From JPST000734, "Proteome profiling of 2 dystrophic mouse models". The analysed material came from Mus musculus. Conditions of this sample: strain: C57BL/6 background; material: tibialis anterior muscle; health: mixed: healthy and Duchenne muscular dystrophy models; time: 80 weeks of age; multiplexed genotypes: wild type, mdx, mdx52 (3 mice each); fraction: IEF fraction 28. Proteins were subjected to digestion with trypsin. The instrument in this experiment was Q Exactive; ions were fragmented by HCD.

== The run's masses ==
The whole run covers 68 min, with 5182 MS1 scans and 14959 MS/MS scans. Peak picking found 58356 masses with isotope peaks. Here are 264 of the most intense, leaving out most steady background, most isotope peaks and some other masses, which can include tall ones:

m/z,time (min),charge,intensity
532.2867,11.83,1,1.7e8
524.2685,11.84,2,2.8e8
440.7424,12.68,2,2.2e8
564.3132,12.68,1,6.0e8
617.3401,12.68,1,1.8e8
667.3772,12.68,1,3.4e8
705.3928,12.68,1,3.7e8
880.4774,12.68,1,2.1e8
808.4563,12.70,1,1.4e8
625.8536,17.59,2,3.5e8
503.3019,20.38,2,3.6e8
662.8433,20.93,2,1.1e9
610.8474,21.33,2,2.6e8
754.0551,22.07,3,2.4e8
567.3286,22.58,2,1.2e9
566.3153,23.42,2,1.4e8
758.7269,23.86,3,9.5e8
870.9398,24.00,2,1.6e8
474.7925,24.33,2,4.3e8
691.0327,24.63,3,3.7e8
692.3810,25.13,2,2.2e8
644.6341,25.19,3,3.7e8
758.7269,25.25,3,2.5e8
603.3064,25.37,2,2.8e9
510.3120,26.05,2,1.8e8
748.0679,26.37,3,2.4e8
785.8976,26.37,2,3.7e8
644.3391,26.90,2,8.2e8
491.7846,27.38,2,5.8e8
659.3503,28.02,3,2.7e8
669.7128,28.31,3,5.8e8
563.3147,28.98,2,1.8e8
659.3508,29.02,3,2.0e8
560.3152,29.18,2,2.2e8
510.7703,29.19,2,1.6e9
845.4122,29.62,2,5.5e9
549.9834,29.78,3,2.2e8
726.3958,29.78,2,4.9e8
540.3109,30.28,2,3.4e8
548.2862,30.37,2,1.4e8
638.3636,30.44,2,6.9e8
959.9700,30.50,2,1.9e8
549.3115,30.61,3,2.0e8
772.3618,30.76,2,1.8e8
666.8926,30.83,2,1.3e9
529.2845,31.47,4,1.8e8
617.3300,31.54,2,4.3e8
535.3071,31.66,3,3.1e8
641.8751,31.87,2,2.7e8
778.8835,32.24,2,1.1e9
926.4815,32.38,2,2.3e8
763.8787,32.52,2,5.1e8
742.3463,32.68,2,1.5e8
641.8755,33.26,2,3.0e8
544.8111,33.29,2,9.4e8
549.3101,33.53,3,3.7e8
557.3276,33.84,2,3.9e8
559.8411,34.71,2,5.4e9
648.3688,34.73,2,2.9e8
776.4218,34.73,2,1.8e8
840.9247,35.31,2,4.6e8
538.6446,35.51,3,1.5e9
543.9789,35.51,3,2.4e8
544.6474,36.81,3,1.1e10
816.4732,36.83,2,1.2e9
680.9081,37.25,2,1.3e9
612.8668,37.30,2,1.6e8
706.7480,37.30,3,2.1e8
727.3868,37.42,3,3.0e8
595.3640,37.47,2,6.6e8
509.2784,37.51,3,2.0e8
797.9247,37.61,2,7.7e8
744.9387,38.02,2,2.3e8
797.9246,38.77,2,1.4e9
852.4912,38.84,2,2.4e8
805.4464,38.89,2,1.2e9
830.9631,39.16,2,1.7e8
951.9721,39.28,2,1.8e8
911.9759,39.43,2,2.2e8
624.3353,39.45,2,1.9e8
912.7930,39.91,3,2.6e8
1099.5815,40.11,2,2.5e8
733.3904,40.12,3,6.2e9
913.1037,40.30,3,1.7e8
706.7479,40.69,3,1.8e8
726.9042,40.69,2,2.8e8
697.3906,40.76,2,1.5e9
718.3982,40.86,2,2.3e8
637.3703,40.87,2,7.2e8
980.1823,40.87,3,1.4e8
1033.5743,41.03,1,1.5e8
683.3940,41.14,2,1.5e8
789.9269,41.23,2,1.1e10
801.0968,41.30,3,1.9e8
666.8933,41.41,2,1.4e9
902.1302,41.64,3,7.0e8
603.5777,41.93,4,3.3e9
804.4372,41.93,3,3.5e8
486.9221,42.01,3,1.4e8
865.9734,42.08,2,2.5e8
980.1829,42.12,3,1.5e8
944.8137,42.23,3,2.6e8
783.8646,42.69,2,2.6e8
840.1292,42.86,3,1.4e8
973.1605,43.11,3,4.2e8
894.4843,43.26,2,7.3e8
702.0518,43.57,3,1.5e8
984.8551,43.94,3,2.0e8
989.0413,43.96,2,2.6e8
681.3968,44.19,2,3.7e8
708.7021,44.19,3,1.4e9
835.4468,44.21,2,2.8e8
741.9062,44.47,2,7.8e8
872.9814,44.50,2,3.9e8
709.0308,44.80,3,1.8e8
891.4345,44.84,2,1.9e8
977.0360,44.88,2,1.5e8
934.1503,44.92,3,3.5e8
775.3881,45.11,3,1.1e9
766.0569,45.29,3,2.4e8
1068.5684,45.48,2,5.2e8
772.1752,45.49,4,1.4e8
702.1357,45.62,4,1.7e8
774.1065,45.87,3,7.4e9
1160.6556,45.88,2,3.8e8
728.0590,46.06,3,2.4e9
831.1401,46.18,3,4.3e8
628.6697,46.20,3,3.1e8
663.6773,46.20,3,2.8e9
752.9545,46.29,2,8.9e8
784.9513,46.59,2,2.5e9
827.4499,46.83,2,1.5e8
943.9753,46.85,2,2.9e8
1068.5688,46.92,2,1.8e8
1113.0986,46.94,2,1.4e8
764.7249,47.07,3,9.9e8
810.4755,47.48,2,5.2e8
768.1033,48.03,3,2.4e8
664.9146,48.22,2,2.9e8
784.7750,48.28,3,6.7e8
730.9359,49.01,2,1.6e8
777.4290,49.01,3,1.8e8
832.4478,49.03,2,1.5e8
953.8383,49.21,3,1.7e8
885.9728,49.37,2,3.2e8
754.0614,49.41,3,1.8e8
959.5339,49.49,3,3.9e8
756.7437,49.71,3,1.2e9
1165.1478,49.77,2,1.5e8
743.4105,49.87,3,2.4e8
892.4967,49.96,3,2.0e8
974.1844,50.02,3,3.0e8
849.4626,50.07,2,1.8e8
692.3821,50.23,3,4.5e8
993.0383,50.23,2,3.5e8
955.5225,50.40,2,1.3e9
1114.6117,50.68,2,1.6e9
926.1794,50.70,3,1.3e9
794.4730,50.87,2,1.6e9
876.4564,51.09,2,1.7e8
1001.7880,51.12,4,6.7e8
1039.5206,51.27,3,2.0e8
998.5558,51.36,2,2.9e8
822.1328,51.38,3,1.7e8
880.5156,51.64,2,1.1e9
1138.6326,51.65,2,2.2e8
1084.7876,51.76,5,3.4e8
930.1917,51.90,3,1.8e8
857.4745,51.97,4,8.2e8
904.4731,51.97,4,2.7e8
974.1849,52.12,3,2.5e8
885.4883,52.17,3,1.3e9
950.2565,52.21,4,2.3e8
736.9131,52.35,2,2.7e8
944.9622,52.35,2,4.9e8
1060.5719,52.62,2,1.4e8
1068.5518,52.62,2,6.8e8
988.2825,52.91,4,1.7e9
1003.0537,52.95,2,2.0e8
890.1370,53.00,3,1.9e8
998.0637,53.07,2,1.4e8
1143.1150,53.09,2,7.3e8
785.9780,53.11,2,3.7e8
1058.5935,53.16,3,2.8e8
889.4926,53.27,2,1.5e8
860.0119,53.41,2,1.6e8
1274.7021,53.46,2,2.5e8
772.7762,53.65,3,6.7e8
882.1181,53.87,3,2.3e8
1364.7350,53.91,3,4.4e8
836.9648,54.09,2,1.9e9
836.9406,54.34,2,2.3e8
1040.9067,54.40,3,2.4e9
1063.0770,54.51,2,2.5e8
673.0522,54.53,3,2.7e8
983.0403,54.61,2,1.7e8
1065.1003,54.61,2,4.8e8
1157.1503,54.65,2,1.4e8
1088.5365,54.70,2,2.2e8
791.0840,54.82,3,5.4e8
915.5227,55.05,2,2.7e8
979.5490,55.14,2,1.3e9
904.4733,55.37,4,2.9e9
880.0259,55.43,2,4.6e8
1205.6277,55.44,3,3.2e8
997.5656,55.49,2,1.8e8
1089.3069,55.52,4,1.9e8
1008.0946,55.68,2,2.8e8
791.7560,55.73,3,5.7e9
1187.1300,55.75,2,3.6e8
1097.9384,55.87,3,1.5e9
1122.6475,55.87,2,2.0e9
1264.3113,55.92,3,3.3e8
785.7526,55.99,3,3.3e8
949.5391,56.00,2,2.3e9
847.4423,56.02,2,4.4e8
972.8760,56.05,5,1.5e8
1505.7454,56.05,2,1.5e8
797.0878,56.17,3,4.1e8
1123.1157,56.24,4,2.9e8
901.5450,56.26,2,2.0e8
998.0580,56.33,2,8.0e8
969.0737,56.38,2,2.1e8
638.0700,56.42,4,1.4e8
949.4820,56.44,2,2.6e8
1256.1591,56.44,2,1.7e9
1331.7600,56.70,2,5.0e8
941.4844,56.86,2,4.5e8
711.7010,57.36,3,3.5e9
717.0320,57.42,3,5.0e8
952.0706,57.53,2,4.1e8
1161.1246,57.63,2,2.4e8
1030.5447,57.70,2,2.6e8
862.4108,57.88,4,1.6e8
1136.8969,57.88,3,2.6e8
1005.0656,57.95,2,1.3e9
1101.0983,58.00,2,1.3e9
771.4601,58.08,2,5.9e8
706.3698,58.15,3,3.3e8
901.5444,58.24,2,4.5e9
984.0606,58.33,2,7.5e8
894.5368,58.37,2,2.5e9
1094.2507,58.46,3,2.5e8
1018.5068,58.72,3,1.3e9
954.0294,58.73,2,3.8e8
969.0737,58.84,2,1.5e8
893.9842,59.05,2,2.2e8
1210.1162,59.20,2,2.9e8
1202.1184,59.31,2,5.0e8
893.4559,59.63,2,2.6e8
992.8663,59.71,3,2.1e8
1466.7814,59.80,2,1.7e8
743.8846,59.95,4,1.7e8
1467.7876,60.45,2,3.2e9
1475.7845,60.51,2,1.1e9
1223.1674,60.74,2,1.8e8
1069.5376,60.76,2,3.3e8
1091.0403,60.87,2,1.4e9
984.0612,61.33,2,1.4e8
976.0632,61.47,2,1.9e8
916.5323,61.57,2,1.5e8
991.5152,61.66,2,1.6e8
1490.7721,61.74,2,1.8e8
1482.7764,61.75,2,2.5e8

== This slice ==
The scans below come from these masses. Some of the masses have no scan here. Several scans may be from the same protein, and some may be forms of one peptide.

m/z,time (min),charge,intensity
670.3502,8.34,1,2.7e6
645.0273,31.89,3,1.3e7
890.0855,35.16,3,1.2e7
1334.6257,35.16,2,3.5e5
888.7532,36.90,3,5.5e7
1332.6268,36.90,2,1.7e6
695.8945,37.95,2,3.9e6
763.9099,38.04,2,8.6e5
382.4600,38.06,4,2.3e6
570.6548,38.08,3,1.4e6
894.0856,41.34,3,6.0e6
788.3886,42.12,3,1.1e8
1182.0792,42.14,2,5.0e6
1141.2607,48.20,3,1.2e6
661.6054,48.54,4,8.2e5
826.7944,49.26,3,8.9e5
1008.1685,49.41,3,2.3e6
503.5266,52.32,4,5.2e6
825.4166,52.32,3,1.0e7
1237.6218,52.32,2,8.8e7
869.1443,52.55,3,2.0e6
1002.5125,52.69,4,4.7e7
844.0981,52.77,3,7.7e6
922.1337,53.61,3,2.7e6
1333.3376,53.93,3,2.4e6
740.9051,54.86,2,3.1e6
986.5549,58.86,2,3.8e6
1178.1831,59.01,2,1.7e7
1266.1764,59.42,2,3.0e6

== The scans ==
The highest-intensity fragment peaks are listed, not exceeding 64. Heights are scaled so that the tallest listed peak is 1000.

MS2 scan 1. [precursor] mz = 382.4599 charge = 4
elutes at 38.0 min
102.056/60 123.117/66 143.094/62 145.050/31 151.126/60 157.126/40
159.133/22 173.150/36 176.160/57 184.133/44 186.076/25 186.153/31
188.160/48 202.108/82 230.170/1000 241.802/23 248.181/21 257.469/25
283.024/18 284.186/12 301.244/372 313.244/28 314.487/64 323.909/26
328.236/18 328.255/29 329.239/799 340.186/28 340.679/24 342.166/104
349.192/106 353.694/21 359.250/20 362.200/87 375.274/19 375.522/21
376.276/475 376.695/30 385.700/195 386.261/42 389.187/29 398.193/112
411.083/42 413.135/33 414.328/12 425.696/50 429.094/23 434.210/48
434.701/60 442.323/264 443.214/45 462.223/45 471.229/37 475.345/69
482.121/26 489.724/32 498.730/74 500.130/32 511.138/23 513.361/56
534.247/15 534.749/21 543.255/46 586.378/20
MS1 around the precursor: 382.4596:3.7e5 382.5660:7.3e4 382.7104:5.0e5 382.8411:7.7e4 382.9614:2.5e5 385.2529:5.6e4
Interpretation: (+229.16)-VLAEDAGEVK(+229.16) with a calcium ion in place of two protons (+37.947 Da); the site is not settled (high, 90%)
Source protein: Obscurin (Obscn, A2AAJ9)
Identified fragments: 230.170 -> cleaved tag, 329.239 -> b1, 376.276 -> y1, 301.244 -> a1, 442.323 -> b2, 498.730 -> y7-H2O 2+, 475.345 -> y2, 434.701 -> y6-NH3 2+, 102.056 -> E immonium, 513.361 -> b3, 434.210 -> y6-H2O 2+, 543.255 -> y8 2+, 443.214 -> y6 2+, 411.083 -> int. ED(+37.95)AG, 586.378 -> y3-H2O, 359.250 -> y1-NH3, 283.024 -> int. ED(+37.95), 534.247 -> y8-H2O 2+, 414.328 -> a2

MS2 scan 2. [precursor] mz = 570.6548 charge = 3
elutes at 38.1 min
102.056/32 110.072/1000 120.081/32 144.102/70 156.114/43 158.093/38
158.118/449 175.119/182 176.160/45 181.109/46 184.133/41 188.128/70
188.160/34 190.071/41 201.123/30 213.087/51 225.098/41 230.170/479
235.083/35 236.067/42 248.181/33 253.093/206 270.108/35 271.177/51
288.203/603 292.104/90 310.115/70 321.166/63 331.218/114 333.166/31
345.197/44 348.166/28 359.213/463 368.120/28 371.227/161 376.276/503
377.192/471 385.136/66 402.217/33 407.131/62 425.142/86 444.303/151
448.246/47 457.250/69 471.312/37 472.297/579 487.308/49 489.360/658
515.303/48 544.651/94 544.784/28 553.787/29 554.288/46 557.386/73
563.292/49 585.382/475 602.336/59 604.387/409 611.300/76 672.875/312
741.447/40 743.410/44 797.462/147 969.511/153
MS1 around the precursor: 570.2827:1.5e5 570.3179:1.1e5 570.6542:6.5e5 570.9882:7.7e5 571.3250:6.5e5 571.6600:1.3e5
Interpretation: (+229.16)-EILPDGDHDLK(+229.16) (very high, 99%)
Source protein: Fructose-bisphosphate aldolase A (Aldoa, P05064) (or a close relative)
Identified fragments: 110.072 -> H immonium, 489.360 -> y2, 472.297 -> b2, 376.276 -> y1, 230.170 -> cleaved tag, 585.382 -> b3, 359.213 -> b1, 604.387 -> y3, 253.093 -> int. DH, 371.227 -> y4 2+, 969.511 -> b7, 444.303 -> a2, 797.462 -> b5, 331.218 -> a1, 425.142 -> int. DGDH, 611.300 -> b9 2+, 557.386 -> a3, 310.115 -> int. GDH, 457.250 -> y6 2+, 385.136 -> int. PDGD, 213.087 -> int. PD, 563.292 -> y8 2+, 448.246 -> y6-H2O 2+, 554.288 -> y8-H2O 2+, 225.098 -> int. DH-CO, 741.447 -> y4, 270.108 -> int. PDG, 102.056 -> E immonium, 553.787 -> b8 2+, 544.784 -> b8-H2O 2+, 368.120 -> int. DHD

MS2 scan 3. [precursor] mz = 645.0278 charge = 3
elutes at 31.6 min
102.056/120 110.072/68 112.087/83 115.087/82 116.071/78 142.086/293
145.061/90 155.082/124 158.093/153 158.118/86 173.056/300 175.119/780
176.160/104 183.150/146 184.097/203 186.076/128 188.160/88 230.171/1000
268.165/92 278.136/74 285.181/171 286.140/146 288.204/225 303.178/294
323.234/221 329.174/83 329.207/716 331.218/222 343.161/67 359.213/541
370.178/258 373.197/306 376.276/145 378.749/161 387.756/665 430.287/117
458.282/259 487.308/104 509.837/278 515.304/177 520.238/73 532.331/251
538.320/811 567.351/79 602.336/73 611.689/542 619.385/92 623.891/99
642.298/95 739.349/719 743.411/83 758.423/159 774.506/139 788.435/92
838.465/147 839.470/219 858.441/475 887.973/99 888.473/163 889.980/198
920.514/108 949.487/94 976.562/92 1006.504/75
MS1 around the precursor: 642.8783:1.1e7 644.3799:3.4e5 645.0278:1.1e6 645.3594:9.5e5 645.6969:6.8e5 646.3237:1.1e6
Interpretation: (+229.16)-EVGK(+100.02)DVSDEK(+229.16)LR (high, 90%)
Source protein: Citrate synthase, mitochondrial (Cs, Q9CZU6)
Identified fragments: 230.171 -> cleaved tag, 538.320 -> y7 2+, 175.119 -> y1, 387.756 -> y4 2+, 359.213 -> b1, 858.441 -> b5, 458.282 -> b2, 288.204 -> y2, 331.218 -> a1, 323.234 -> y3 2+, 515.304 -> b3, 378.749 -> y4-H2O 2+, 158.093 -> y1-NH3, 774.506 -> y4, 102.056 -> E immonium, 430.287 -> a2, 487.308 -> a3, 976.562 -> y6, 112.087 -> R-NH3 immonium, 743.411 -> b4, 602.336 -> int. DEK(+229.16)

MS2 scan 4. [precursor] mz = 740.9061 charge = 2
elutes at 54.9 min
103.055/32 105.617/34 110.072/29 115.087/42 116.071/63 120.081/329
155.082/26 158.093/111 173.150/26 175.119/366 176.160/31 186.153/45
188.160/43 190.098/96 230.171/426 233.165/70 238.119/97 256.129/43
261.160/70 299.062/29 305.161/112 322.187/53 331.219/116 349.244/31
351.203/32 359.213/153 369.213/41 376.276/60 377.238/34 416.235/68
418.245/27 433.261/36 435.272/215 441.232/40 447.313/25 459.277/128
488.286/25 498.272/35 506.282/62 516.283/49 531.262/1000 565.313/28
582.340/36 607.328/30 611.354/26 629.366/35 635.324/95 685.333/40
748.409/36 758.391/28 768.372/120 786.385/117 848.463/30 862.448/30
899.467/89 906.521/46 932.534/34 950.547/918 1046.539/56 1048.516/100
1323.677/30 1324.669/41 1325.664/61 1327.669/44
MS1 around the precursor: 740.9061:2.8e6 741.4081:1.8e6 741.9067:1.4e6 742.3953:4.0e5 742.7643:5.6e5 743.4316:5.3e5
Interpretation: (+229.16)-EGDPGTIFLFR (very high, 99%)
Source protein: Required for meiotic nuclear division protein 1 homolog (Rmnd1, Q8CI78)
Identified fragments: 531.262 -> b3, 950.547 -> y8, 230.171 -> cleaved tag, 175.119 -> y1, 120.081 -> F immonium, 435.272 -> y3, 359.213 -> b1, 768.372 -> b6-H2O, 786.385 -> b6, 331.219 -> a1, 305.161 -> y2-NH3, 158.093 -> y1-NH3, 238.119 -> int. PGT-H2O, 899.467 -> b7, 233.165 -> int. IF-CO, 261.160 -> int. IF, 416.235 -> b2, 1046.539 -> b8, 322.187 -> y2, 516.283 -> int. PGTIF, 256.129 -> int. PGT, 369.213 -> int. PGTI, 685.333 -> b5, 582.340 -> y4, 629.366 -> int. PGTIFL, 932.534 -> y8-H2O, 565.313 -> y4-NH3, 758.391 -> a6, 418.245 -> y3-NH3, 155.082 -> int. PG

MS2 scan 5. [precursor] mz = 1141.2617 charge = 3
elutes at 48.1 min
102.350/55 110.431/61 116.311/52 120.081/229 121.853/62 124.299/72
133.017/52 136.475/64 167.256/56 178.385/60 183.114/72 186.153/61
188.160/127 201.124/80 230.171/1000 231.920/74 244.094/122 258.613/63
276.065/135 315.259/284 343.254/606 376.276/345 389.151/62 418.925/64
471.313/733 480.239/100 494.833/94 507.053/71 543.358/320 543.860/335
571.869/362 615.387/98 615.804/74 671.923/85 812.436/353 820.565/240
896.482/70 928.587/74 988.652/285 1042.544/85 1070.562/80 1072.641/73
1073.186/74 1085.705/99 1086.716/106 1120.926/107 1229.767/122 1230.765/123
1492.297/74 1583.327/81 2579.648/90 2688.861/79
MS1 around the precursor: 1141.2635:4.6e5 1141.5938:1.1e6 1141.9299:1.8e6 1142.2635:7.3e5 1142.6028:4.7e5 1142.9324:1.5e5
Interpretation: (+229.16)-IQPEDM(+15.99)FVC(+57.02)DINEQDISGPPASK(+229.16)K(+229.16) (high, 90%)
Source protein: Methylthioribulose-1-phosphate dehydratase (Apip, Q9WVQ5)
Identified fragments: 230.171 -> cleaved tag, 471.313 -> b2, 343.254 -> b1, 571.869 -> y7 2+, 812.436 -> b5, 376.276 -> y1, 543.860 -> y6 2+ isotope, 543.358 -> y6 2+, 988.652 -> y5, 315.259 -> a1, 820.565 -> y3, 120.081 -> F immonium, 276.065 -> int. C(+57.02)D, 1230.765 -> y8 isotope, 244.094 -> int. NE, 1229.767 -> y8, 1086.716 -> y6 isotope, 1085.705 -> y6, 615.387 -> y8 2+, 494.833 -> y5 2+, 671.923 -> y9 2+, 1042.544 -> b7-CH4SO, 201.124 -> int. IS, 183.114 -> int. IS-H2O, 389.151 -> int. C(+57.02)DI

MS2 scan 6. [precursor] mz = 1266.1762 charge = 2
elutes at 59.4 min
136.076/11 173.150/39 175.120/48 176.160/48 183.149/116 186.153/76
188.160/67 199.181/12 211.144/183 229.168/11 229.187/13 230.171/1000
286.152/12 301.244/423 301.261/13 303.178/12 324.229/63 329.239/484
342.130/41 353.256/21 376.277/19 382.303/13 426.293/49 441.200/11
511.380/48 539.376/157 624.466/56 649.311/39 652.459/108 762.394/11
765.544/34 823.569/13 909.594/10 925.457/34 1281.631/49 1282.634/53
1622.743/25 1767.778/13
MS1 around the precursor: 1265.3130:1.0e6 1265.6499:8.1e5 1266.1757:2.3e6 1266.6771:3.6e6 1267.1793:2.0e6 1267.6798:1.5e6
Interpretation: (+229.16)-VPLILGSPEDVQEYLSC(+57.02)VQR (very high, 99%)
Source protein: Fructose-1,6-bisphosphatase isozyme 2 (Fbp2, P70695)
Identified fragments: 230.171 -> cleaved tag, 329.239 -> b1, 301.244 -> a1, 211.144 -> int. PL, 539.376 -> b3, 183.149 -> int. PL-CO, 652.459 -> b4, 324.229 -> int. PLI, 624.466 -> a4, 1282.634 -> y10 isotope, 1281.631 -> y10, 426.293 -> b2, 511.380 -> a3, 175.120 -> y1, 342.130 -> int. PED, 649.311 -> y5, 765.544 -> b5, 925.457 -> y7, 1622.743 -> y13, 286.152 -> y2-NH3, 303.178 -> y2, 136.076 -> Y immonium, 441.200 -> int. PEDV, 762.394 -> y6, 909.594 -> b7

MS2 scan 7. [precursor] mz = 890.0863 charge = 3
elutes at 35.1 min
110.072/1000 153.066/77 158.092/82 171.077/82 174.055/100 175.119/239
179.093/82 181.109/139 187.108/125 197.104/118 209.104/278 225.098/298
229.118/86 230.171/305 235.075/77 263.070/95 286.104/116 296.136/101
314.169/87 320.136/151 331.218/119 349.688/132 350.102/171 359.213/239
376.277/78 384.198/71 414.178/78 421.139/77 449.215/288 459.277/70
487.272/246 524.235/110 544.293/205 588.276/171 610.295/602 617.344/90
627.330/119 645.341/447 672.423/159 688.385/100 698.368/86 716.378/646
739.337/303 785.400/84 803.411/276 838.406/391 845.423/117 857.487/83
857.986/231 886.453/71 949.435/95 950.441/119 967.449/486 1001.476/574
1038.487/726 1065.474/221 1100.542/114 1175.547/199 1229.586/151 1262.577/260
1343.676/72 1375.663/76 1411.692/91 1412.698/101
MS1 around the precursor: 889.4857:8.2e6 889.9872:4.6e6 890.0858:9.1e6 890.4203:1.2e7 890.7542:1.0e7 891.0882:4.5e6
Interpretation: (+229.16)-EQGTASM(+15.99)DVELSHAEVEGSW(+3.99)TR (high, 85%); none of these (very low, 15%)
Source protein: Obscurin (Obscn, A2AAJ9)
Identified fragments: 110.072 -> H immonium, 1038.487 -> y9, 716.378 -> b5, 610.295 -> y5, 1001.476 -> b8-CH4SO, 967.449 -> y8, 645.341 -> b4, 838.406 -> y7, 230.171 -> cleaved tag, 739.337 -> y6, 225.098 -> int. SH, 449.215 -> y3-NH3, 209.104 -> int. HA, 803.411 -> b6, 1262.577 -> y11, 487.272 -> b2, 359.213 -> b1, 175.119 -> y1, 1065.474 -> b8, 544.293 -> b3, 1175.547 -> y10, 350.102 -> int. SM(+15.99)D, 588.276 -> y10 2+, 1229.586 -> b10-CH4SO, 181.109 -> int. HA-CO, 950.441 -> b7, 331.218 -> a1, 627.330 -> b4-H2O, 197.104 -> int. SH-CO, 1100.542 -> b9-CH4SO, 296.136 -> int. SHA, 688.385 -> a5, 949.435 -> y8-H2O, 263.070 -> int. M(+15.99)D, 617.344 -> a4, 229.118 -> int. VE, 698.368 -> b5-H2O, 785.400 -> b6-H2O, 158.092 -> y1-NH3, 235.075 -> int. SM(+15.99), 421.139 -> int. ASM(+15.99)D, 1375.663 -> y12, 886.453 -> b7-CH4SO, 459.277 -> a2

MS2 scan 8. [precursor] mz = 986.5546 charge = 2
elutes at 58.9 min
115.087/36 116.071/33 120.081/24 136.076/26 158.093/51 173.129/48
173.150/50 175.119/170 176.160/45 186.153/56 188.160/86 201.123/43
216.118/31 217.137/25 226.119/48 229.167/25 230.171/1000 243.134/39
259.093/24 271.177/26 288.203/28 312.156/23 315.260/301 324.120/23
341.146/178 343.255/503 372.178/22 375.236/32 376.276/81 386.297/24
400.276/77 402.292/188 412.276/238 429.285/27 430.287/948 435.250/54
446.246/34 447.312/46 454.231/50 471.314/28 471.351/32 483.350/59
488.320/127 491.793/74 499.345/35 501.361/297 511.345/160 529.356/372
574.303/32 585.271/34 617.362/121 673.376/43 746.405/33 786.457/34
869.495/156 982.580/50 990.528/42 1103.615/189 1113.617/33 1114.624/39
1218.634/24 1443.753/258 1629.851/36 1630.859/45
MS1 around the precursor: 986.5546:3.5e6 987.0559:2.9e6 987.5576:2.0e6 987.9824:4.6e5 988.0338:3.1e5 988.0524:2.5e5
Interpretation: (+229.16)-LSVPQDLMIEELSLR (very high, 99%)
Source protein: Myozenin-3 (Myoz3, Q8R4E4)
Identified fragments: 230.171 -> cleaved tag, 430.287 -> b2, 343.255 -> b1, 529.356 -> b3, 315.260 -> a1, 501.361 -> a3, 1443.753 -> y12, 412.276 -> b2-H2O, 1103.615 -> y9, 402.292 -> a2, 341.146 -> int. PQD, 175.119 -> y1, 511.345 -> b3-H2O, 869.495 -> b6, 488.320 -> y4, 617.362 -> y5, 158.093 -> y1-NH3, 454.231 -> int. PQDL, 982.580 -> b7, 226.119 -> int. PQ, 173.129 -> int. LS-CO, 1630.859 -> y14 isotope, 201.123 -> int. LS, 990.528 -> y8, 243.134 -> int. IE, 1114.624 -> b8 isotope, 1629.851 -> y14, 585.271 -> int. PQDLM, 1113.617 -> b8, 746.405 -> y6, 375.236 -> y3, 288.203 -> y2, 271.177 -> y2-NH3, 1218.634 -> y10, 259.093 -> int. EE, 372.178 -> int. IEE

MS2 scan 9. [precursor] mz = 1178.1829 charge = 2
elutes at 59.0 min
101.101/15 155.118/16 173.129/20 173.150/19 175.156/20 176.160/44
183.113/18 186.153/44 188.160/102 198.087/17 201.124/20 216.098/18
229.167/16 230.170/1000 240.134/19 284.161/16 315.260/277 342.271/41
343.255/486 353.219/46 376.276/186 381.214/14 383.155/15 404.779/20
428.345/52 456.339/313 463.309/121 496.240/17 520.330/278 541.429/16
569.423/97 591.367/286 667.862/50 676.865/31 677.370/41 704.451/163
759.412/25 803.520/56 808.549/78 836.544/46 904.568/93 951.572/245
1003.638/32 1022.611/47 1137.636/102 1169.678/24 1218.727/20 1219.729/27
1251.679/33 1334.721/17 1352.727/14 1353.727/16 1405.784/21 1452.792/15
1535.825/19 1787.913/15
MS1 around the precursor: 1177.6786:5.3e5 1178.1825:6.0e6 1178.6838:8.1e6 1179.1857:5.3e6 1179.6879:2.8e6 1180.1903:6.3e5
Interpretation: (+229.16)-IILD(-18.01)GLDADNTVTVIAGSK(+229.16) (high, 85%); none of these (very low, 15%)
Source protein: Myosin-binding protein C, slow-type (Mybpc1, Q6P6L5)
Identified fragments: 230.170 -> cleaved tag, 343.255 -> b1, 456.339 -> b2, 591.367 -> y4, 520.330 -> y3, 315.260 -> a1, 951.572 -> b7, 376.276 -> y1, 704.451 -> y5, 463.309 -> y2, 1137.636 -> b9, 569.423 -> b3, 904.568 -> y7, 808.549 -> a6, 803.520 -> y6, 428.345 -> a2, 1022.611 -> b8, 836.544 -> b6, 1251.679 -> b10, 1003.638 -> y8, 1219.729 -> y10 isotope, 1169.678 -> p-NH3 2+, 1218.727 -> y10, 201.124 -> int. TV, 173.129 -> int. TV-CO, 1535.825 -> b13-NH3, 216.098 -> int. NT, 183.113 -> int. TV-H2O, 1334.721 -> b11-H2O, 198.087 -> int. NT-H2O, 541.429 -> a3, 1353.727 -> b11 isotope, 383.155 -> int. D(-18.01)GLD, 381.214 -> int. ILD(-18.01)G, 1352.727 -> b11

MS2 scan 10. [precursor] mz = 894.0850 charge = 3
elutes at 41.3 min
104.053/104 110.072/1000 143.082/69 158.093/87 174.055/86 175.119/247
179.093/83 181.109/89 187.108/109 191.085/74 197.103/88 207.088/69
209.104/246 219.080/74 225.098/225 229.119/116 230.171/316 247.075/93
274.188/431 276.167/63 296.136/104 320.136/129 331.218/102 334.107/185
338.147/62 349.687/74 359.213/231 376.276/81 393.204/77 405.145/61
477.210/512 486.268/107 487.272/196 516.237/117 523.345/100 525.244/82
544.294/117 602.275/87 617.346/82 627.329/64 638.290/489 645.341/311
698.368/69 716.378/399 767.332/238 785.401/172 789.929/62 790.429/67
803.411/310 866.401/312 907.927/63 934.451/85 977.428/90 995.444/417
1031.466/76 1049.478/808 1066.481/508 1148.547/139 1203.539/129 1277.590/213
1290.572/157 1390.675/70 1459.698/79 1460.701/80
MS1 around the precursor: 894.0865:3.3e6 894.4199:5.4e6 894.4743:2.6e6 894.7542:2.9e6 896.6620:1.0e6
Compared with scan 7, this peptide measures about 12.00 Da heavier. The peaks in common include scan 7's b1, b2, b3, b4, b5, b6 and y1.
Interpretation: (+229.16)-EQGTASMDVELSHAEVEGSW(+31.99)TR (high, 90%)
Source protein: Obscurin (Obscn, A2AAJ9)
Identified fragments: 110.072 -> H immonium, 1049.478 -> b8, 477.210 -> y3-NH3, 1066.481 -> y9, 638.290 -> y5, 995.444 -> y8, 716.378 -> b5, 230.171 -> cleaved tag, 866.401 -> y7, 645.341 -> b4, 803.411 -> b6, 175.119 -> y1, 209.104 -> int. HA, 767.332 -> y6, 359.213 -> b1, 225.098 -> int. SH, 1277.590 -> b10, 487.272 -> b2, 334.107 -> int. SMD, 785.401 -> b6-H2O, 1290.572 -> y11, 1148.547 -> b9, 1203.539 -> y10, 320.136 -> int. HAE-H2O, 544.294 -> b3, 229.119 -> int. VE, 104.053 -> M immonium, 296.136 -> int. SHA, 331.218 -> a1, 247.075 -> int. MD, 977.428 -> y8-H2O, 181.109 -> int. HA-CO, 197.103 -> int. SH-CO, 158.093 -> y1-NH3, 602.275 -> y10 2+, 934.451 -> b7, 617.346 -> a4, 1460.701 -> b12-H2O isotope, 1459.698 -> b12-H2O, 1031.466 -> b8-H2O, 219.080 -> int. SM, 191.085 -> int. SM-CO, 1390.675 -> b11, 698.368 -> b5-H2O, 207.088 -> int. SH-H2O, 627.329 -> b4-H2O, 907.927 -> b15 2+, 276.167 -> y2, 338.147 -> int. HAE, 405.145 -> int. ASMD

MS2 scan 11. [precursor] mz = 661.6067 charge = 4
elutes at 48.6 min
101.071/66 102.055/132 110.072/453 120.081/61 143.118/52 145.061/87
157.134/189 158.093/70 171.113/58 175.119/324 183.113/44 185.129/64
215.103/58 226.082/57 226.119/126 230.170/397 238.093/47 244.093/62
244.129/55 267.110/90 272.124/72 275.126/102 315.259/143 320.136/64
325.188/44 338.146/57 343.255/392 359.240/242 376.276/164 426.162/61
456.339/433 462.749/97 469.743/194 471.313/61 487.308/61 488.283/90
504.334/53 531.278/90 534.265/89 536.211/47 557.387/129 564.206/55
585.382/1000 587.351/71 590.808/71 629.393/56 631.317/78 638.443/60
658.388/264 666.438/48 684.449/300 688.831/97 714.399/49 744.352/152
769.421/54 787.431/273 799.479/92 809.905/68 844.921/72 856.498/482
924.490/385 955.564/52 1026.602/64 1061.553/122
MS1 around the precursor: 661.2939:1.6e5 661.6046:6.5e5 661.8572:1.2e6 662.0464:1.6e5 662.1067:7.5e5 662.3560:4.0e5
Interpretation: (+229.16)-LLEVN(+0.98)GVALQDAEHHEAVEALR (very high, 99%)
Source protein: Protein scribble homolog (Scrib, Q80U72)
Identified fragments: 585.382 -> b3, 856.498 -> b6, 110.072 -> H immonium, 456.339 -> b2, 230.170 -> cleaved tag, 343.255 -> b1, 924.490 -> y8, 175.119 -> y1, 684.449 -> b4, 787.431 -> y7, 658.388 -> y6, 359.240 -> y3, 157.134 -> int. AL-CO, 744.352 -> y13-NH3 2+, 315.259 -> a1, 102.055 -> E immonium, 557.387 -> a3, 1061.553 -> y9, 275.126 -> int. HH, 688.831 -> y12 2+, 462.749 -> y8 2+, 799.479 -> b5, 488.283 -> y4, 267.110 -> int. EH, 531.278 -> y9 2+, 631.317 -> y11 2+, 272.124 -> int. VN(+0.98)G, 844.921 -> y15 2+, 587.351 -> y5, 158.093 -> y1-NH3, 101.071 -> Q immonium, 320.136 -> int. AEH-H2O, 1026.602 -> b8, 185.129 -> int. AL, 244.093 -> int. QD, 171.113 -> int. VA, 215.103 -> int. VN(+0.98), 338.146 -> int. AEH, 769.421 -> y7-H2O, 955.564 -> b7, 143.118 -> int. VA-CO, 666.438 -> b4-H2O

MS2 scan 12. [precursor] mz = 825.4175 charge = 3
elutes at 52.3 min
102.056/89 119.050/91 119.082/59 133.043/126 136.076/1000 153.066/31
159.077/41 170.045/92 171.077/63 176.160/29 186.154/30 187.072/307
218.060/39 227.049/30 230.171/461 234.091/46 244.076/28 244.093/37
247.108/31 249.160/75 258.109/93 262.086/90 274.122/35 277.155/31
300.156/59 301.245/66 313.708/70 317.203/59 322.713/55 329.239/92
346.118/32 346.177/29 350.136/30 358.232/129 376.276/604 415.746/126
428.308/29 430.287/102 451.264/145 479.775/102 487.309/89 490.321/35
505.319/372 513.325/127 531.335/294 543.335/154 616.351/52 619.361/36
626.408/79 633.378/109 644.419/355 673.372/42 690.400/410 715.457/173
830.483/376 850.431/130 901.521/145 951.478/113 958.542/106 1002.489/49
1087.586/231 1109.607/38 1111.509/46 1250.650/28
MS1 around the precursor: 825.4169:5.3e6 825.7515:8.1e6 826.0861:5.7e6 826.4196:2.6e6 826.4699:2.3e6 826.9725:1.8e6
Interpretation: (+229.16)-SLTIADAGEYLC(+57.02)TC(+57.02)GQEK(+229.16) (very high, 99%)
Source protein: Obscurin (Obscn, A2AAJ9)
Identified fragments: 136.076 -> Y immonium, 376.276 -> y1, 230.171 -> cleaved tag, 690.400 -> y4, 830.483 -> b6, 505.319 -> y2, 644.419 -> b4, 187.072 -> int. AD, 531.335 -> b3, 1087.586 -> b9, 715.457 -> b5, 901.521 -> b7, 850.431 -> y5, 513.325 -> b3-H2O, 133.043 -> C(cam) immonium, 951.478 -> y6, 633.378 -> y3, 958.542 -> b8, 430.287 -> b2, 258.109 -> int. QE, 262.086 -> int. C(+57.02)T, 102.056 -> E immonium, 487.309 -> y2-H2O, 626.408 -> b4-H2O, 249.160 -> int. YL-CO, 300.156 -> int. IAD, 317.203 -> b1, 616.351 -> y3-NH3, 234.091 -> int. C(+57.02)T-CO, 1111.509 -> y7, 673.372 -> y4-NH3, 159.077 -> int. AD-CO, 218.060 -> int. C(+57.02)G, 244.093 -> int. DAG, 274.122 -> int. LC(+57.02), 346.118 -> int. C(+57.02)GQ, 277.155 -> int. YL, 350.136 -> int. GEY, 1250.650 -> b10, 244.076 -> int. C(+57.02)T-H2O

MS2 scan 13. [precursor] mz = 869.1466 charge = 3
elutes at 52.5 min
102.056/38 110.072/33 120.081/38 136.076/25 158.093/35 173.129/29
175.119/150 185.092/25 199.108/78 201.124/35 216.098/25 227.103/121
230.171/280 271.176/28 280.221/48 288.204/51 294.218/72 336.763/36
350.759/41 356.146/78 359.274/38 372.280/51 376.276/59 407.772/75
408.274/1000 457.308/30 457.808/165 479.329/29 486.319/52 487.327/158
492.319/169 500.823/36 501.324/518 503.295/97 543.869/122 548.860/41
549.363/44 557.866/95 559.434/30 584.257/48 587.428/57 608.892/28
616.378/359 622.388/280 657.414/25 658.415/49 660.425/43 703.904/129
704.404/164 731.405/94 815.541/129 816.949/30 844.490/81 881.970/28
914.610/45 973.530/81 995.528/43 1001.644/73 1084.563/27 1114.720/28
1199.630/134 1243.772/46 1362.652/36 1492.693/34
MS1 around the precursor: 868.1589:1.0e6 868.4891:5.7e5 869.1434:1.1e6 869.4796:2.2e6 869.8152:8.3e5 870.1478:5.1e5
Interpretation: (+229.16)-K(+229.16)LDVSIEM(+31.99)PEELDISQLR (high, 90%)
Source protein: Ubiquitin carboxyl-terminal hydrolase 5 (Usp5, P56399)
Identified fragments: 408.274 -> b3 2+, 501.324 -> b5 2+, 616.378 -> y5, 230.171 -> cleaved tag, 622.388 -> b7 2+, 492.319 -> b5-H2O 2+, 457.808 -> b4 2+, 704.404 -> b8 2+ isotope, 175.119 -> y1, 1199.630 -> y10, 815.541 -> b3, 703.904 -> b8 2+, 227.103 -> int. PE, 503.295 -> y4, 557.866 -> b6 2+, 731.405 -> y6, 844.490 -> y7, 973.530 -> y8, 199.108 -> int. PE-CO, 356.146 -> int. PEE, 1001.644 -> b5, 294.218 -> b1 2+, 587.428 -> b1, 288.204 -> y2, 584.257 -> int. PEELD, 1243.772 -> b7, 914.610 -> b4, 549.363 -> b6-H2O 2+ isotope, 995.528 -> b13 2+, 548.860 -> b6-H2O 2+, 350.759 -> b2 2+, 102.056 -> E immonium, 1362.652 -> y11, 158.093 -> y1-NH3, 201.124 -> int. SI, 816.949 -> b10 2+, 559.434 -> a1, 173.129 -> int. SI-CO, 271.176 -> y2-NH3, 1114.720 -> b6, 1084.563 -> y9-H2O, 216.098 -> int. SQ

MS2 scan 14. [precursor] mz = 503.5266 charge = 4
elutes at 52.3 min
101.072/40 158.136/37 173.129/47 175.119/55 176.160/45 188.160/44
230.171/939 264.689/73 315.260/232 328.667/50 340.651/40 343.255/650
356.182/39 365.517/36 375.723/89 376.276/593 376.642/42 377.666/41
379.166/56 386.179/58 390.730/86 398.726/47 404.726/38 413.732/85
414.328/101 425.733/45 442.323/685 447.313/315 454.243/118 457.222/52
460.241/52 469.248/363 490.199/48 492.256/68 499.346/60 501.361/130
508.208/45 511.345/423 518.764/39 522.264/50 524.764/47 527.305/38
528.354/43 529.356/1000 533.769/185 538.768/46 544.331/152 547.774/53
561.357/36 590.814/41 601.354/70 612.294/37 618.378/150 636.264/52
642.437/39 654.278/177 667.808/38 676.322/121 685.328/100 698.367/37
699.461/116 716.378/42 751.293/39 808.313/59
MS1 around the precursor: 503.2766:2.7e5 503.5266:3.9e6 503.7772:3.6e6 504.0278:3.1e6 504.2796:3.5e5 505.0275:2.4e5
Interpretation: no peptide assigned

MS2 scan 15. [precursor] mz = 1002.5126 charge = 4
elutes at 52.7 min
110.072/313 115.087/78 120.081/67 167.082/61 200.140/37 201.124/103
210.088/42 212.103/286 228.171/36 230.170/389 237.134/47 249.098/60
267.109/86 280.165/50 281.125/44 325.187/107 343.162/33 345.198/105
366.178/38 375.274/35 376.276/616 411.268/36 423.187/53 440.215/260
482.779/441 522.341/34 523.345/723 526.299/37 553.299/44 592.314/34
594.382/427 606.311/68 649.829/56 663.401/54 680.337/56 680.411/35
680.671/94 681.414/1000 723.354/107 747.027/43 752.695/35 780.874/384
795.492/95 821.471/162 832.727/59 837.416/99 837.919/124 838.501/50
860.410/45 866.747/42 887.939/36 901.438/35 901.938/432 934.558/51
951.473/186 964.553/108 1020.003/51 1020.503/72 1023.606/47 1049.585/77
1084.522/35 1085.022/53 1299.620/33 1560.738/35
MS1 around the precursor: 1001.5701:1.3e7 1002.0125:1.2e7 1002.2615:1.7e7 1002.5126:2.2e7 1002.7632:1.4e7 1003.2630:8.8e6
Interpretation: (+229.16)-DK(+229.16)FDSC(+57.02)SFDLEVHESTGTTPN(+0.98)IDIRSAFK(+229.16) via the M+2 peak (moderate, 70%); (+229.16)-DK(+229.16)FDSC(+57.02)SFDLEVHESTGTTPNIDIRSAFK(+229.16) via the M+3 peak (very low, 15%)
The 1 Da shift has two readings: isotope or deamidation.
Source protein: Myosin-binding protein C, slow-type (Mybpc1, Q6P6L5)
Identified fragments, assuming the first: 681.414 -> y4, 523.345 -> y2, 376.276 -> y1, 482.779 -> b4 2+, 901.938 -> b11 2+, 594.382 -> y3, 230.170 -> cleaved tag, 780.874 -> b9 2+, 110.072 -> H immonium, 951.473 -> b12 2+, 837.919 -> b10 2+ isotope, 964.553 -> b4, 723.354 -> b8 2+, 345.198 -> b1, 837.416 -> b10 2+, 680.671 -> b13 3+ isotope, 267.109 -> int. HE, 1020.503 -> b13 2+ isotope, 606.311 -> b6 2+, 120.081 -> F immonium, 249.098 -> int. HE-H2O, 680.337 -> b13 3+, 649.829 -> b7 2+, 663.401 -> y4-H2O, 1085.022 -> b14 2+ isotope, 1020.003 -> b13 2+, 237.134 -> int. VH, 366.178 -> int. EVH, 526.299 -> b5 2+, 1084.522 -> b14 2+, 1560.738 -> b9, 1299.620 -> b19-NH3 2+

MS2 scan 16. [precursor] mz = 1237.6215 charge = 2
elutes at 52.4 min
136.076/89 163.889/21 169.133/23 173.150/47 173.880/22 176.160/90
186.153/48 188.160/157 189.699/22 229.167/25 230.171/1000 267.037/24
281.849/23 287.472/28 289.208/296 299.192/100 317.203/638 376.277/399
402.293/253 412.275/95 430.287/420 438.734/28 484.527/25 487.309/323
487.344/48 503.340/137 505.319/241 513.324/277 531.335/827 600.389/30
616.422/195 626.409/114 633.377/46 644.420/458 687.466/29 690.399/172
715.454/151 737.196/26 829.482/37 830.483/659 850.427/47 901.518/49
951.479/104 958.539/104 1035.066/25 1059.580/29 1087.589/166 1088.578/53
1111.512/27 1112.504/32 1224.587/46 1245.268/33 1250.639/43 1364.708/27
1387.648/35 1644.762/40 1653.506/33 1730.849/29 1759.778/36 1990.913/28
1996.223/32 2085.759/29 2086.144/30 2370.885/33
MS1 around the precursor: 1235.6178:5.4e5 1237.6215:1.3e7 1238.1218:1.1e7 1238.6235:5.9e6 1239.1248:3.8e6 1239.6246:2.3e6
The same neutral mass as scan 12, at another charge and at about the same time. Recurring here: scan 12's b10, y1, y2, y3, y4, y5, y6 and y7.
Interpretation: (+229.16)-SLTIADAGEYLC(+57.02)TC(+57.02)GQEK(+229.16) (very high, 99%)
Source protein: Obscurin (Obscn, A2AAJ9)
Identified fragments: 230.171 -> cleaved tag, 531.335 -> b3, 830.483 -> b6, 317.203 -> b1, 644.420 -> b4, 430.287 -> b2, 376.277 -> y1, 487.309 -> y2-H2O, 289.208 -> a1, 513.324 -> b3-H2O, 402.293 -> a2, 505.319 -> y2, 616.422 -> a4, 690.399 -> y4, 1087.589 -> b9, 715.454 -> b5, 503.340 -> a3, 626.409 -> b4-H2O, 951.479 -> y6, 958.539 -> b8, 412.275 -> b2-H2O, 136.076 -> Y immonium, 901.518 -> b7, 850.427 -> y5, 633.377 -> y3, 1224.587 -> y8, 1250.639 -> b10, 1644.762 -> y12, 1759.778 -> y13, 1387.648 -> y9, 1111.512 -> y7

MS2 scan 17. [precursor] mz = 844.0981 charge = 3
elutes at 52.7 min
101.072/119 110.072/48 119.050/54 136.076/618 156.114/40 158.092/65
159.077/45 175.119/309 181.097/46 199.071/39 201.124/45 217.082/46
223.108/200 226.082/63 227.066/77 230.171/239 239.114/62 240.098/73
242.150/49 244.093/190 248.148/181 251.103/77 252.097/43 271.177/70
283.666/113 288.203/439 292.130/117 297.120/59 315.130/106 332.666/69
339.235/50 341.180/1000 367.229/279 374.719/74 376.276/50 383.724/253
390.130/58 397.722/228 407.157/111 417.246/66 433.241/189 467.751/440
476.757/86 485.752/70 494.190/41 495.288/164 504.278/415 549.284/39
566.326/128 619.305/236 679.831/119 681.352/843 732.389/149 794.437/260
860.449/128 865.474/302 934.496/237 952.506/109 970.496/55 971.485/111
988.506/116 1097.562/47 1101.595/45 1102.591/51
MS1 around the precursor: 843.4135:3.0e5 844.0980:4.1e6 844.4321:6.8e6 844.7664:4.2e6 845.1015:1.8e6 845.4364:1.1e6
Interpretation: (+229.16)-HQADIASYQDAIQQLDSELR (very high, 99%)
Source protein: Neurofilament heavy polypeptide (Nefh, P19246)
Identified fragments: 341.180 -> b4 2+, 681.352 -> b4, 136.076 -> Y immonium, 467.751 -> b7-H2O 2+, 288.203 -> y2, 504.278 -> y4, 175.119 -> y1, 865.474 -> b6, 367.229 -> b1, 794.437 -> b5, 230.171 -> cleaved tag, 934.496 -> b7-H2O, 619.305 -> y5, 397.722 -> b5 2+, 223.108 -> int. SY-CO, 244.093 -> int. QD, 433.241 -> b6 2+, 248.148 -> b2 2+, 495.288 -> b2, 732.389 -> y6, 566.326 -> b3, 860.449 -> y7, 101.072 -> Q immonium, 679.831 -> b10 2+, 292.130 -> int. YQ, 988.506 -> y8, 283.666 -> b3 2+, 971.485 -> y8-NH3, 407.157 -> int. YQD, 952.506 -> b7, 315.130 -> int. QAD, 476.757 -> b7 2+, 251.103 -> int. SY, 271.177 -> y2-NH3, 485.752 -> y8-H2O 2+, 332.666 -> b4-NH3 2+, 417.246 -> y3, 158.092 -> y1-NH3, 970.496 -> y8-H2O, 1102.591 -> y9 isotope, 339.235 -> a1, 242.150 -> int. IQ, 110.072 -> H immonium, 1097.562 -> b8-H2O, 217.082 -> int. SE, 1101.595 -> y9, 159.077 -> int. AS, 494.190 -> int. SYQD, 199.071 -> int. SE-H2O, 549.284 -> b8-H2O 2+

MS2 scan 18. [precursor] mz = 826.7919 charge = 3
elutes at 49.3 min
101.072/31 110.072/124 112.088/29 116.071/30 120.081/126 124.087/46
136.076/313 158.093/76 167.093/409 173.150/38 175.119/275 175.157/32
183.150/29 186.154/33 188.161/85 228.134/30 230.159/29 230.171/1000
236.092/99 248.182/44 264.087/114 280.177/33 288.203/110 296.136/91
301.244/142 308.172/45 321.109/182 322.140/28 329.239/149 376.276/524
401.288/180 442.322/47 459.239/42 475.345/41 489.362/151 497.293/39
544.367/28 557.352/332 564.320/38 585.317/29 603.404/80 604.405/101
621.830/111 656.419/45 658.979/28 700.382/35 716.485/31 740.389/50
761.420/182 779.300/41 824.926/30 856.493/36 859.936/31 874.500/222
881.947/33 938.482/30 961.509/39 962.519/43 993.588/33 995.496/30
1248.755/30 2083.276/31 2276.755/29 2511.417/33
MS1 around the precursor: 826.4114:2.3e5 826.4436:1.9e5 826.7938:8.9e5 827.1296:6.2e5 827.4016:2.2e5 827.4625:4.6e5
Interpretation: (+229.16)-VIDVAERDDSGVYNINLK(+229.16) (very high, 99%)
Source protein: Myosin-binding protein C, slow-type (Mybpc1, Q6P6L5)
Identified fragments: 230.171 -> cleaved tag, 376.276 -> y1, 557.352 -> b3, 136.076 -> Y immonium, 489.362 -> y2, 329.239 -> b1, 301.244 -> a1, 621.830 -> b9 2+, 603.404 -> y3, 442.322 -> b2, 656.419 -> b4, 961.509 -> y15 2+, 497.293 -> y6 2+, 564.320 -> b8 2+, 856.493 -> b6, 993.588 -> y6, 881.947 -> b14 2+, 716.485 -> y4, 824.926 -> b13 2+, 938.482 -> b15 2+, 995.496 -> b16 2+, 112.088 -> R-NH3 immonium

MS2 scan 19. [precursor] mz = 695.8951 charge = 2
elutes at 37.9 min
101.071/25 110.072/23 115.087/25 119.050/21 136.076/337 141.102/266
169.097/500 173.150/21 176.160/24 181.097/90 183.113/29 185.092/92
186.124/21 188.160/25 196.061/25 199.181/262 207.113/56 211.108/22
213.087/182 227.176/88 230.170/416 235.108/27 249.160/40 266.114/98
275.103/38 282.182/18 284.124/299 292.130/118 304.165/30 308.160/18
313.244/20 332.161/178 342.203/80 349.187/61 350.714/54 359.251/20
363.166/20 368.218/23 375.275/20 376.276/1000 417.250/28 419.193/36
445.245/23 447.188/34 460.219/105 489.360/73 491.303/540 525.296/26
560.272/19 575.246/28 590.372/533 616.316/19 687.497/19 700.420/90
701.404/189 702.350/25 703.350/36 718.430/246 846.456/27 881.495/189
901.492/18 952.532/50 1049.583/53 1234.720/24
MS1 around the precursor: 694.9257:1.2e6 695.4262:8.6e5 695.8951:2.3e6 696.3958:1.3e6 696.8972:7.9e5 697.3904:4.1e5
Interpretation: ILDPAYQVDK(+229.16) (very high, 99%)
Source protein: Myosin-binding protein C, slow-type (Mybpc1, Q6P6L5)
Identified fragments: 376.276 -> y1, 491.303 -> y2, 590.372 -> y3, 169.097 -> int. PA, 230.170 -> cleaved tag, 136.076 -> Y immonium, 284.124 -> int. DPA, 141.102 -> int. PA-CO, 199.181 -> a2, 718.430 -> y4, 881.495 -> y5, 701.404 -> y4-NH3, 213.087 -> int. DP, 332.161 -> int. PAY, 292.130 -> int. YQ, 460.219 -> int. PAYQ, 185.092 -> int. DP-CO, 700.420 -> y4-H2O, 227.176 -> b2, 342.203 -> b3, 207.113 -> int. AY-CO, 1049.583 -> y7, 952.532 -> y6, 447.188 -> int. DPAY, 235.108 -> int. AY, 525.296 -> y7 2+, 101.071 -> Q immonium, 363.166 -> int. AYQ, 359.251 -> y1-NH3

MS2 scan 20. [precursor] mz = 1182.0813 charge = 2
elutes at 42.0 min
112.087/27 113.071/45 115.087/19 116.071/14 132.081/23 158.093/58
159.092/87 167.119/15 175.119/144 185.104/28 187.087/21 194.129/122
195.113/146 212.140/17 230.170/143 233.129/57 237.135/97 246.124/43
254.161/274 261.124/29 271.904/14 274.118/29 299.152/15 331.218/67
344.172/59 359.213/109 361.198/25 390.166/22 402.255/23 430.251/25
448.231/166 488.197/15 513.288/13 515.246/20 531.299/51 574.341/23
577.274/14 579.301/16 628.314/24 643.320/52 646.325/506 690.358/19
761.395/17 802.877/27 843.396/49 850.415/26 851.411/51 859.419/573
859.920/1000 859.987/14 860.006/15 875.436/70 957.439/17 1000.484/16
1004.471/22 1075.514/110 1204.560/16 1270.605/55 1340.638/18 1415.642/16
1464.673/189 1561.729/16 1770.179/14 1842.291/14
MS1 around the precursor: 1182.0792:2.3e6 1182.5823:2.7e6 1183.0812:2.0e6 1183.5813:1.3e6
Interpretation: (+229.16)-EATDPRPYEAENAIESWR (very high, 99%)
Source protein: F-actin-capping protein subunit alpha-2 (Capza2, P47754)
Identified fragments: 859.920 -> y14 2+ isotope, 859.419 -> y14 2+, 646.325 -> b4, 254.161 -> int. PR, 1464.673 -> y12, 448.231 -> y3, 175.119 -> y1, 230.170 -> cleaved tag, 1075.514 -> y9, 359.213 -> b1, 159.092 -> W immonium, 875.436 -> y7, 331.218 -> a1, 344.172 -> y2-NH3, 158.093 -> y1-NH3, 233.129 -> int. PY-CO, 643.320 -> int. PRPYE, 531.299 -> b3, 246.124 -> int. SW-CO, 274.118 -> int. SW, 261.124 -> int. PY, 112.087 -> R-NH3 immonium, 850.415 -> y14-H2O 2+, 430.251 -> b2, 361.198 -> y2, 628.314 -> b4-H2O, 402.255 -> a2, 390.166 -> int. PYE, 690.358 -> y5, 761.395 -> y6, 1204.560 -> y10, 577.274 -> y4, 513.288 -> b3-H2O

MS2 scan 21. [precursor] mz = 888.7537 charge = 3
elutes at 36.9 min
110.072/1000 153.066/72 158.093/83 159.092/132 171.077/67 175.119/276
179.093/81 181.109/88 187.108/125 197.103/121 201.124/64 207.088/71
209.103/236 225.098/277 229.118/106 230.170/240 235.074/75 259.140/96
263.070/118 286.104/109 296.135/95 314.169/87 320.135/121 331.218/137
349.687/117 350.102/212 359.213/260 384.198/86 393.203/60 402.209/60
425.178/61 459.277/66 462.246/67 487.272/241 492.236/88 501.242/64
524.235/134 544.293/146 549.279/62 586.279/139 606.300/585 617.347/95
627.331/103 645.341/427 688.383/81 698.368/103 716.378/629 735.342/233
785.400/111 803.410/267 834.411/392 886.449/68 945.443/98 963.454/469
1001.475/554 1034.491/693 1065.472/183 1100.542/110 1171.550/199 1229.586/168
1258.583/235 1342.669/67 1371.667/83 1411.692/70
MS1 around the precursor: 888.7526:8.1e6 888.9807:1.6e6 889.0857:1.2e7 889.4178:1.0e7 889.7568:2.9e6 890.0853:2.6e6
Relative to scan 7, the neutral mass is about 4.00 Da lighter. Shared peaks include that scan's b1, b2, b3, b4, b5, b6, b8 and y1. Moved by the same mass: scan 7's y5 to 606.300, y6 to 735.342, y7 to 834.411, y8 to 963.454, y9 to 1034.491.
Interpretation: (+229.16)-EQGTASM(+15.99)DVELSHAEVEGSWTR (very high, 99%)
Source protein: Obscurin (Obscn, A2AAJ9)
Identified fragments: 110.072 -> H immonium, 1034.491 -> y9, 716.378 -> b5, 606.300 -> y5, 1001.475 -> b8-CH4SO, 963.454 -> y8, 645.341 -> b4, 834.411 -> y7, 225.098 -> int. SH, 175.119 -> y1, 803.410 -> b6, 359.213 -> b1, 487.272 -> b2, 230.170 -> cleaved tag, 209.103 -> int. HA, 1258.583 -> y11, 735.342 -> y6, 350.102 -> int. SM(+15.99)D, 1171.550 -> y10, 1065.472 -> b8, 1229.586 -> b10-CH4SO, 544.293 -> b3, 586.279 -> y10 2+, 331.218 -> a1, 159.092 -> W immonium, 197.103 -> int. SH-CO, 263.070 -> int. M(+15.99)D, 785.400 -> b6-H2O, 1100.542 -> b9-CH4SO, 229.118 -> int. VE, 698.368 -> b5-H2O, 627.331 -> b4-H2O, 945.443 -> y8-H2O, 259.140 -> y2-NH3, 296.135 -> int. SHA, 617.347 -> a4, 181.109 -> int. HA-CO, 158.093 -> y1-NH3, 1371.667 -> y12, 688.383 -> a5, 235.074 -> int. SM(+15.99), 207.088 -> int. SH-H2O, 886.449 -> b7-CH4SO, 462.246 -> y3, 1342.669 -> b11-CH4SO, 459.277 -> a2, 201.124 -> int. LS, 549.279 -> y4, 425.178 -> int. SHAE

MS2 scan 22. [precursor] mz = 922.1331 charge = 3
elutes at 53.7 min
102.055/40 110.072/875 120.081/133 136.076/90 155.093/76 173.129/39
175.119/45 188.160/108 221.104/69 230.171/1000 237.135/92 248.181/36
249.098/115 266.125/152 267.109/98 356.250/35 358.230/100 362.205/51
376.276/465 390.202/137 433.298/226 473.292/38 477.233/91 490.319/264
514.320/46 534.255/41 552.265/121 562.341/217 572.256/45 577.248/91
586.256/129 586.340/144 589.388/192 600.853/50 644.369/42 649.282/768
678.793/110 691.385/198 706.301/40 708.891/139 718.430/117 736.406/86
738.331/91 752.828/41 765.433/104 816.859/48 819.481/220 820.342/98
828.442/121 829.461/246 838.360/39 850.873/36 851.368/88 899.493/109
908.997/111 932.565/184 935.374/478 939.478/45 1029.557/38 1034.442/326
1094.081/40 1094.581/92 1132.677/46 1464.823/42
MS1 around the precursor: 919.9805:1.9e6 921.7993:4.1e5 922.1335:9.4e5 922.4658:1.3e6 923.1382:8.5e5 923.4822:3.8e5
Interpretation: (+229.16)-C(+57.02)SGN(+0.98)GGGDVHQGFQSLLTEVNK(+229.16) via the M+1 peak (high, 90%)
Source protein: Serpin B6 (Serpinb6, Q60854)
Identified fragments: 230.171 -> cleaved tag, 110.072 -> H immonium, 649.282 -> b4, 935.374 -> b8, 376.276 -> y1, 1034.442 -> b9, 490.319 -> y2, 819.481 -> y5, 589.388 -> y3, 932.565 -> y6, 266.125 -> int. HQ, 390.202 -> b1, 120.081 -> F immonium, 586.256 -> b10 2+, 718.430 -> y4, 678.793 -> b12 2+, 820.342 -> b7, 237.135 -> int. VH, 577.248 -> b10-H2O 2+, 477.233 -> b2, 851.368 -> b15-NH3 2+, 362.205 -> a1, 1132.677 -> y8, 514.320 -> y7-H2O 2+, 1464.823 -> y11, 534.255 -> b3, 706.301 -> b5, 102.055 -> E immonium, 473.292 -> y2-NH3, 850.873 -> b15-H2O 2+

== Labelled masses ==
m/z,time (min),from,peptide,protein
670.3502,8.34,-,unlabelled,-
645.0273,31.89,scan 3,(+229.16)-EVGK(+100.02)DVSDEK(+229.16)LR,Cs
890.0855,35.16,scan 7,(+229.16)-EQGTASM(+15.99)DVELSHAEVEGSW(+3.99)TR,Obscn
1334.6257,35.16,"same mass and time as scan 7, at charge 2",(+229.16)-EQGTASM(+15.99)DVELSHAEVEGSW(+3.99)TR,Obscn
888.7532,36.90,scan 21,(+229.16)-EQGTASM(+15.99)DVELSHAEVEGSWTR,Obscn
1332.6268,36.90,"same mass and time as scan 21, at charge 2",(+229.16)-EQGTASM(+15.99)DVELSHAEVEGSWTR,Obscn
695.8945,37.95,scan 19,ILDPAYQVDK(+229.16),Mybpc1
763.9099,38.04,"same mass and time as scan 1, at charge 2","(+229.16)-VLAEDAGEVK(+229.16) plus a calcium ion in place of two protons (+37.947 Da), site not determined",Obscn
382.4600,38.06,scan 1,(+229.16)-VLAEDAGEVK(+229.16) with a calcium ion in place of two protons (+37.947 Da) (unlocalised),Obscn
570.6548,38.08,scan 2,(+229.16)-EILPDGDHDLK(+229.16),Aldoa (or a close relative)
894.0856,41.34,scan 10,(+229.16)-EQGTASMDVELSHAEVEGSW(+31.99)TR,Obscn
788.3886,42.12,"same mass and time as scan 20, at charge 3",(+229.16)-EATDPRPYEAENAIESWR,Capza2
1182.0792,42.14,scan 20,(+229.16)-EATDPRPYEAENAIESWR,Capza2
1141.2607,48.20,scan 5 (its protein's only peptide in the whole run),(+229.16)-IQPEDM(+15.99)FVC(+57.02)DINEQDISGPPASK(+229.16)K(+229.16),Apip (rests on one peptide)
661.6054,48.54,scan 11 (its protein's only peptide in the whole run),(+229.16)-LLEVN(+0.98)GVALQDAEHHEAVEALR,Scrib (rests on one peptide)
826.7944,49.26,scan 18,(+229.16)-VIDVAERDDSGVYNINLK(+229.16),Mybpc1
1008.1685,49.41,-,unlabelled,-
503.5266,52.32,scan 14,unlabelled,-
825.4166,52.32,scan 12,(+229.16)-SLTIADAGEYLC(+57.02)TC(+57.02)GQEK(+229.16),Obscn
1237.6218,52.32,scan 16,(+229.16)-SLTIADAGEYLC(+57.02)TC(+57.02)GQEK(+229.16),Obscn
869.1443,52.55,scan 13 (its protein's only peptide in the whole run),(+229.16)-K(+229.16)LDVSIEM(+31.99)PEELDISQLR,Usp5 (rests on one peptide)
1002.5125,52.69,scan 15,(+229.16)-DK(+229.16)FDSC(+57.02)SFDLEVHESTGTTPN(+0.98)IDIRSAFK(+229.16) via the M+2 peak (uncertain),Mybpc1
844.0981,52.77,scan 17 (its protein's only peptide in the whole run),(+229.16)-HQADIASYQDAIQQLDSELR,Nefh (rests on one peptide)
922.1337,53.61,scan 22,(+229.16)-C(+57.02)SGN(+0.98)GGGDVHQGFQSLLTEVNK(+229.16) via the M+1 peak,Serpinb6
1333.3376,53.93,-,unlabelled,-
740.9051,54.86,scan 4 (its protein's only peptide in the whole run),(+229.16)-EGDPGTIFLFR,Rmnd1 (rests on one peptide)
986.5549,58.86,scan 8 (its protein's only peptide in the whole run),(+229.16)-LSVPQDLMIEELSLR,Myoz3 (rests on one peptide)
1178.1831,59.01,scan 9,(+229.16)-IILD(-18.01)GLDADNTVTVIAGSK(+229.16),Mybpc1
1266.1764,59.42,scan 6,(+229.16)-VPLILGSPEDVQEYLSC(+57.02)VQR,Fbp2

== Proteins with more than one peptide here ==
- Scans 1, 7, 10, 12, 16 and 21: 3 peptides of Obscurin (Obscn, A2AAJ9). These scans cover residues 2523-2544, 2694-2703 and 3853-3870 of its 8886 residues.
- Scans 9, 15, 18 and 19: 4 peptides of Myosin-binding protein C, slow-type (Mybpc1, Q6P6L5). These scans cover residues 149-177, 258-267, 525-543 and 586-603 of its 1124 residues.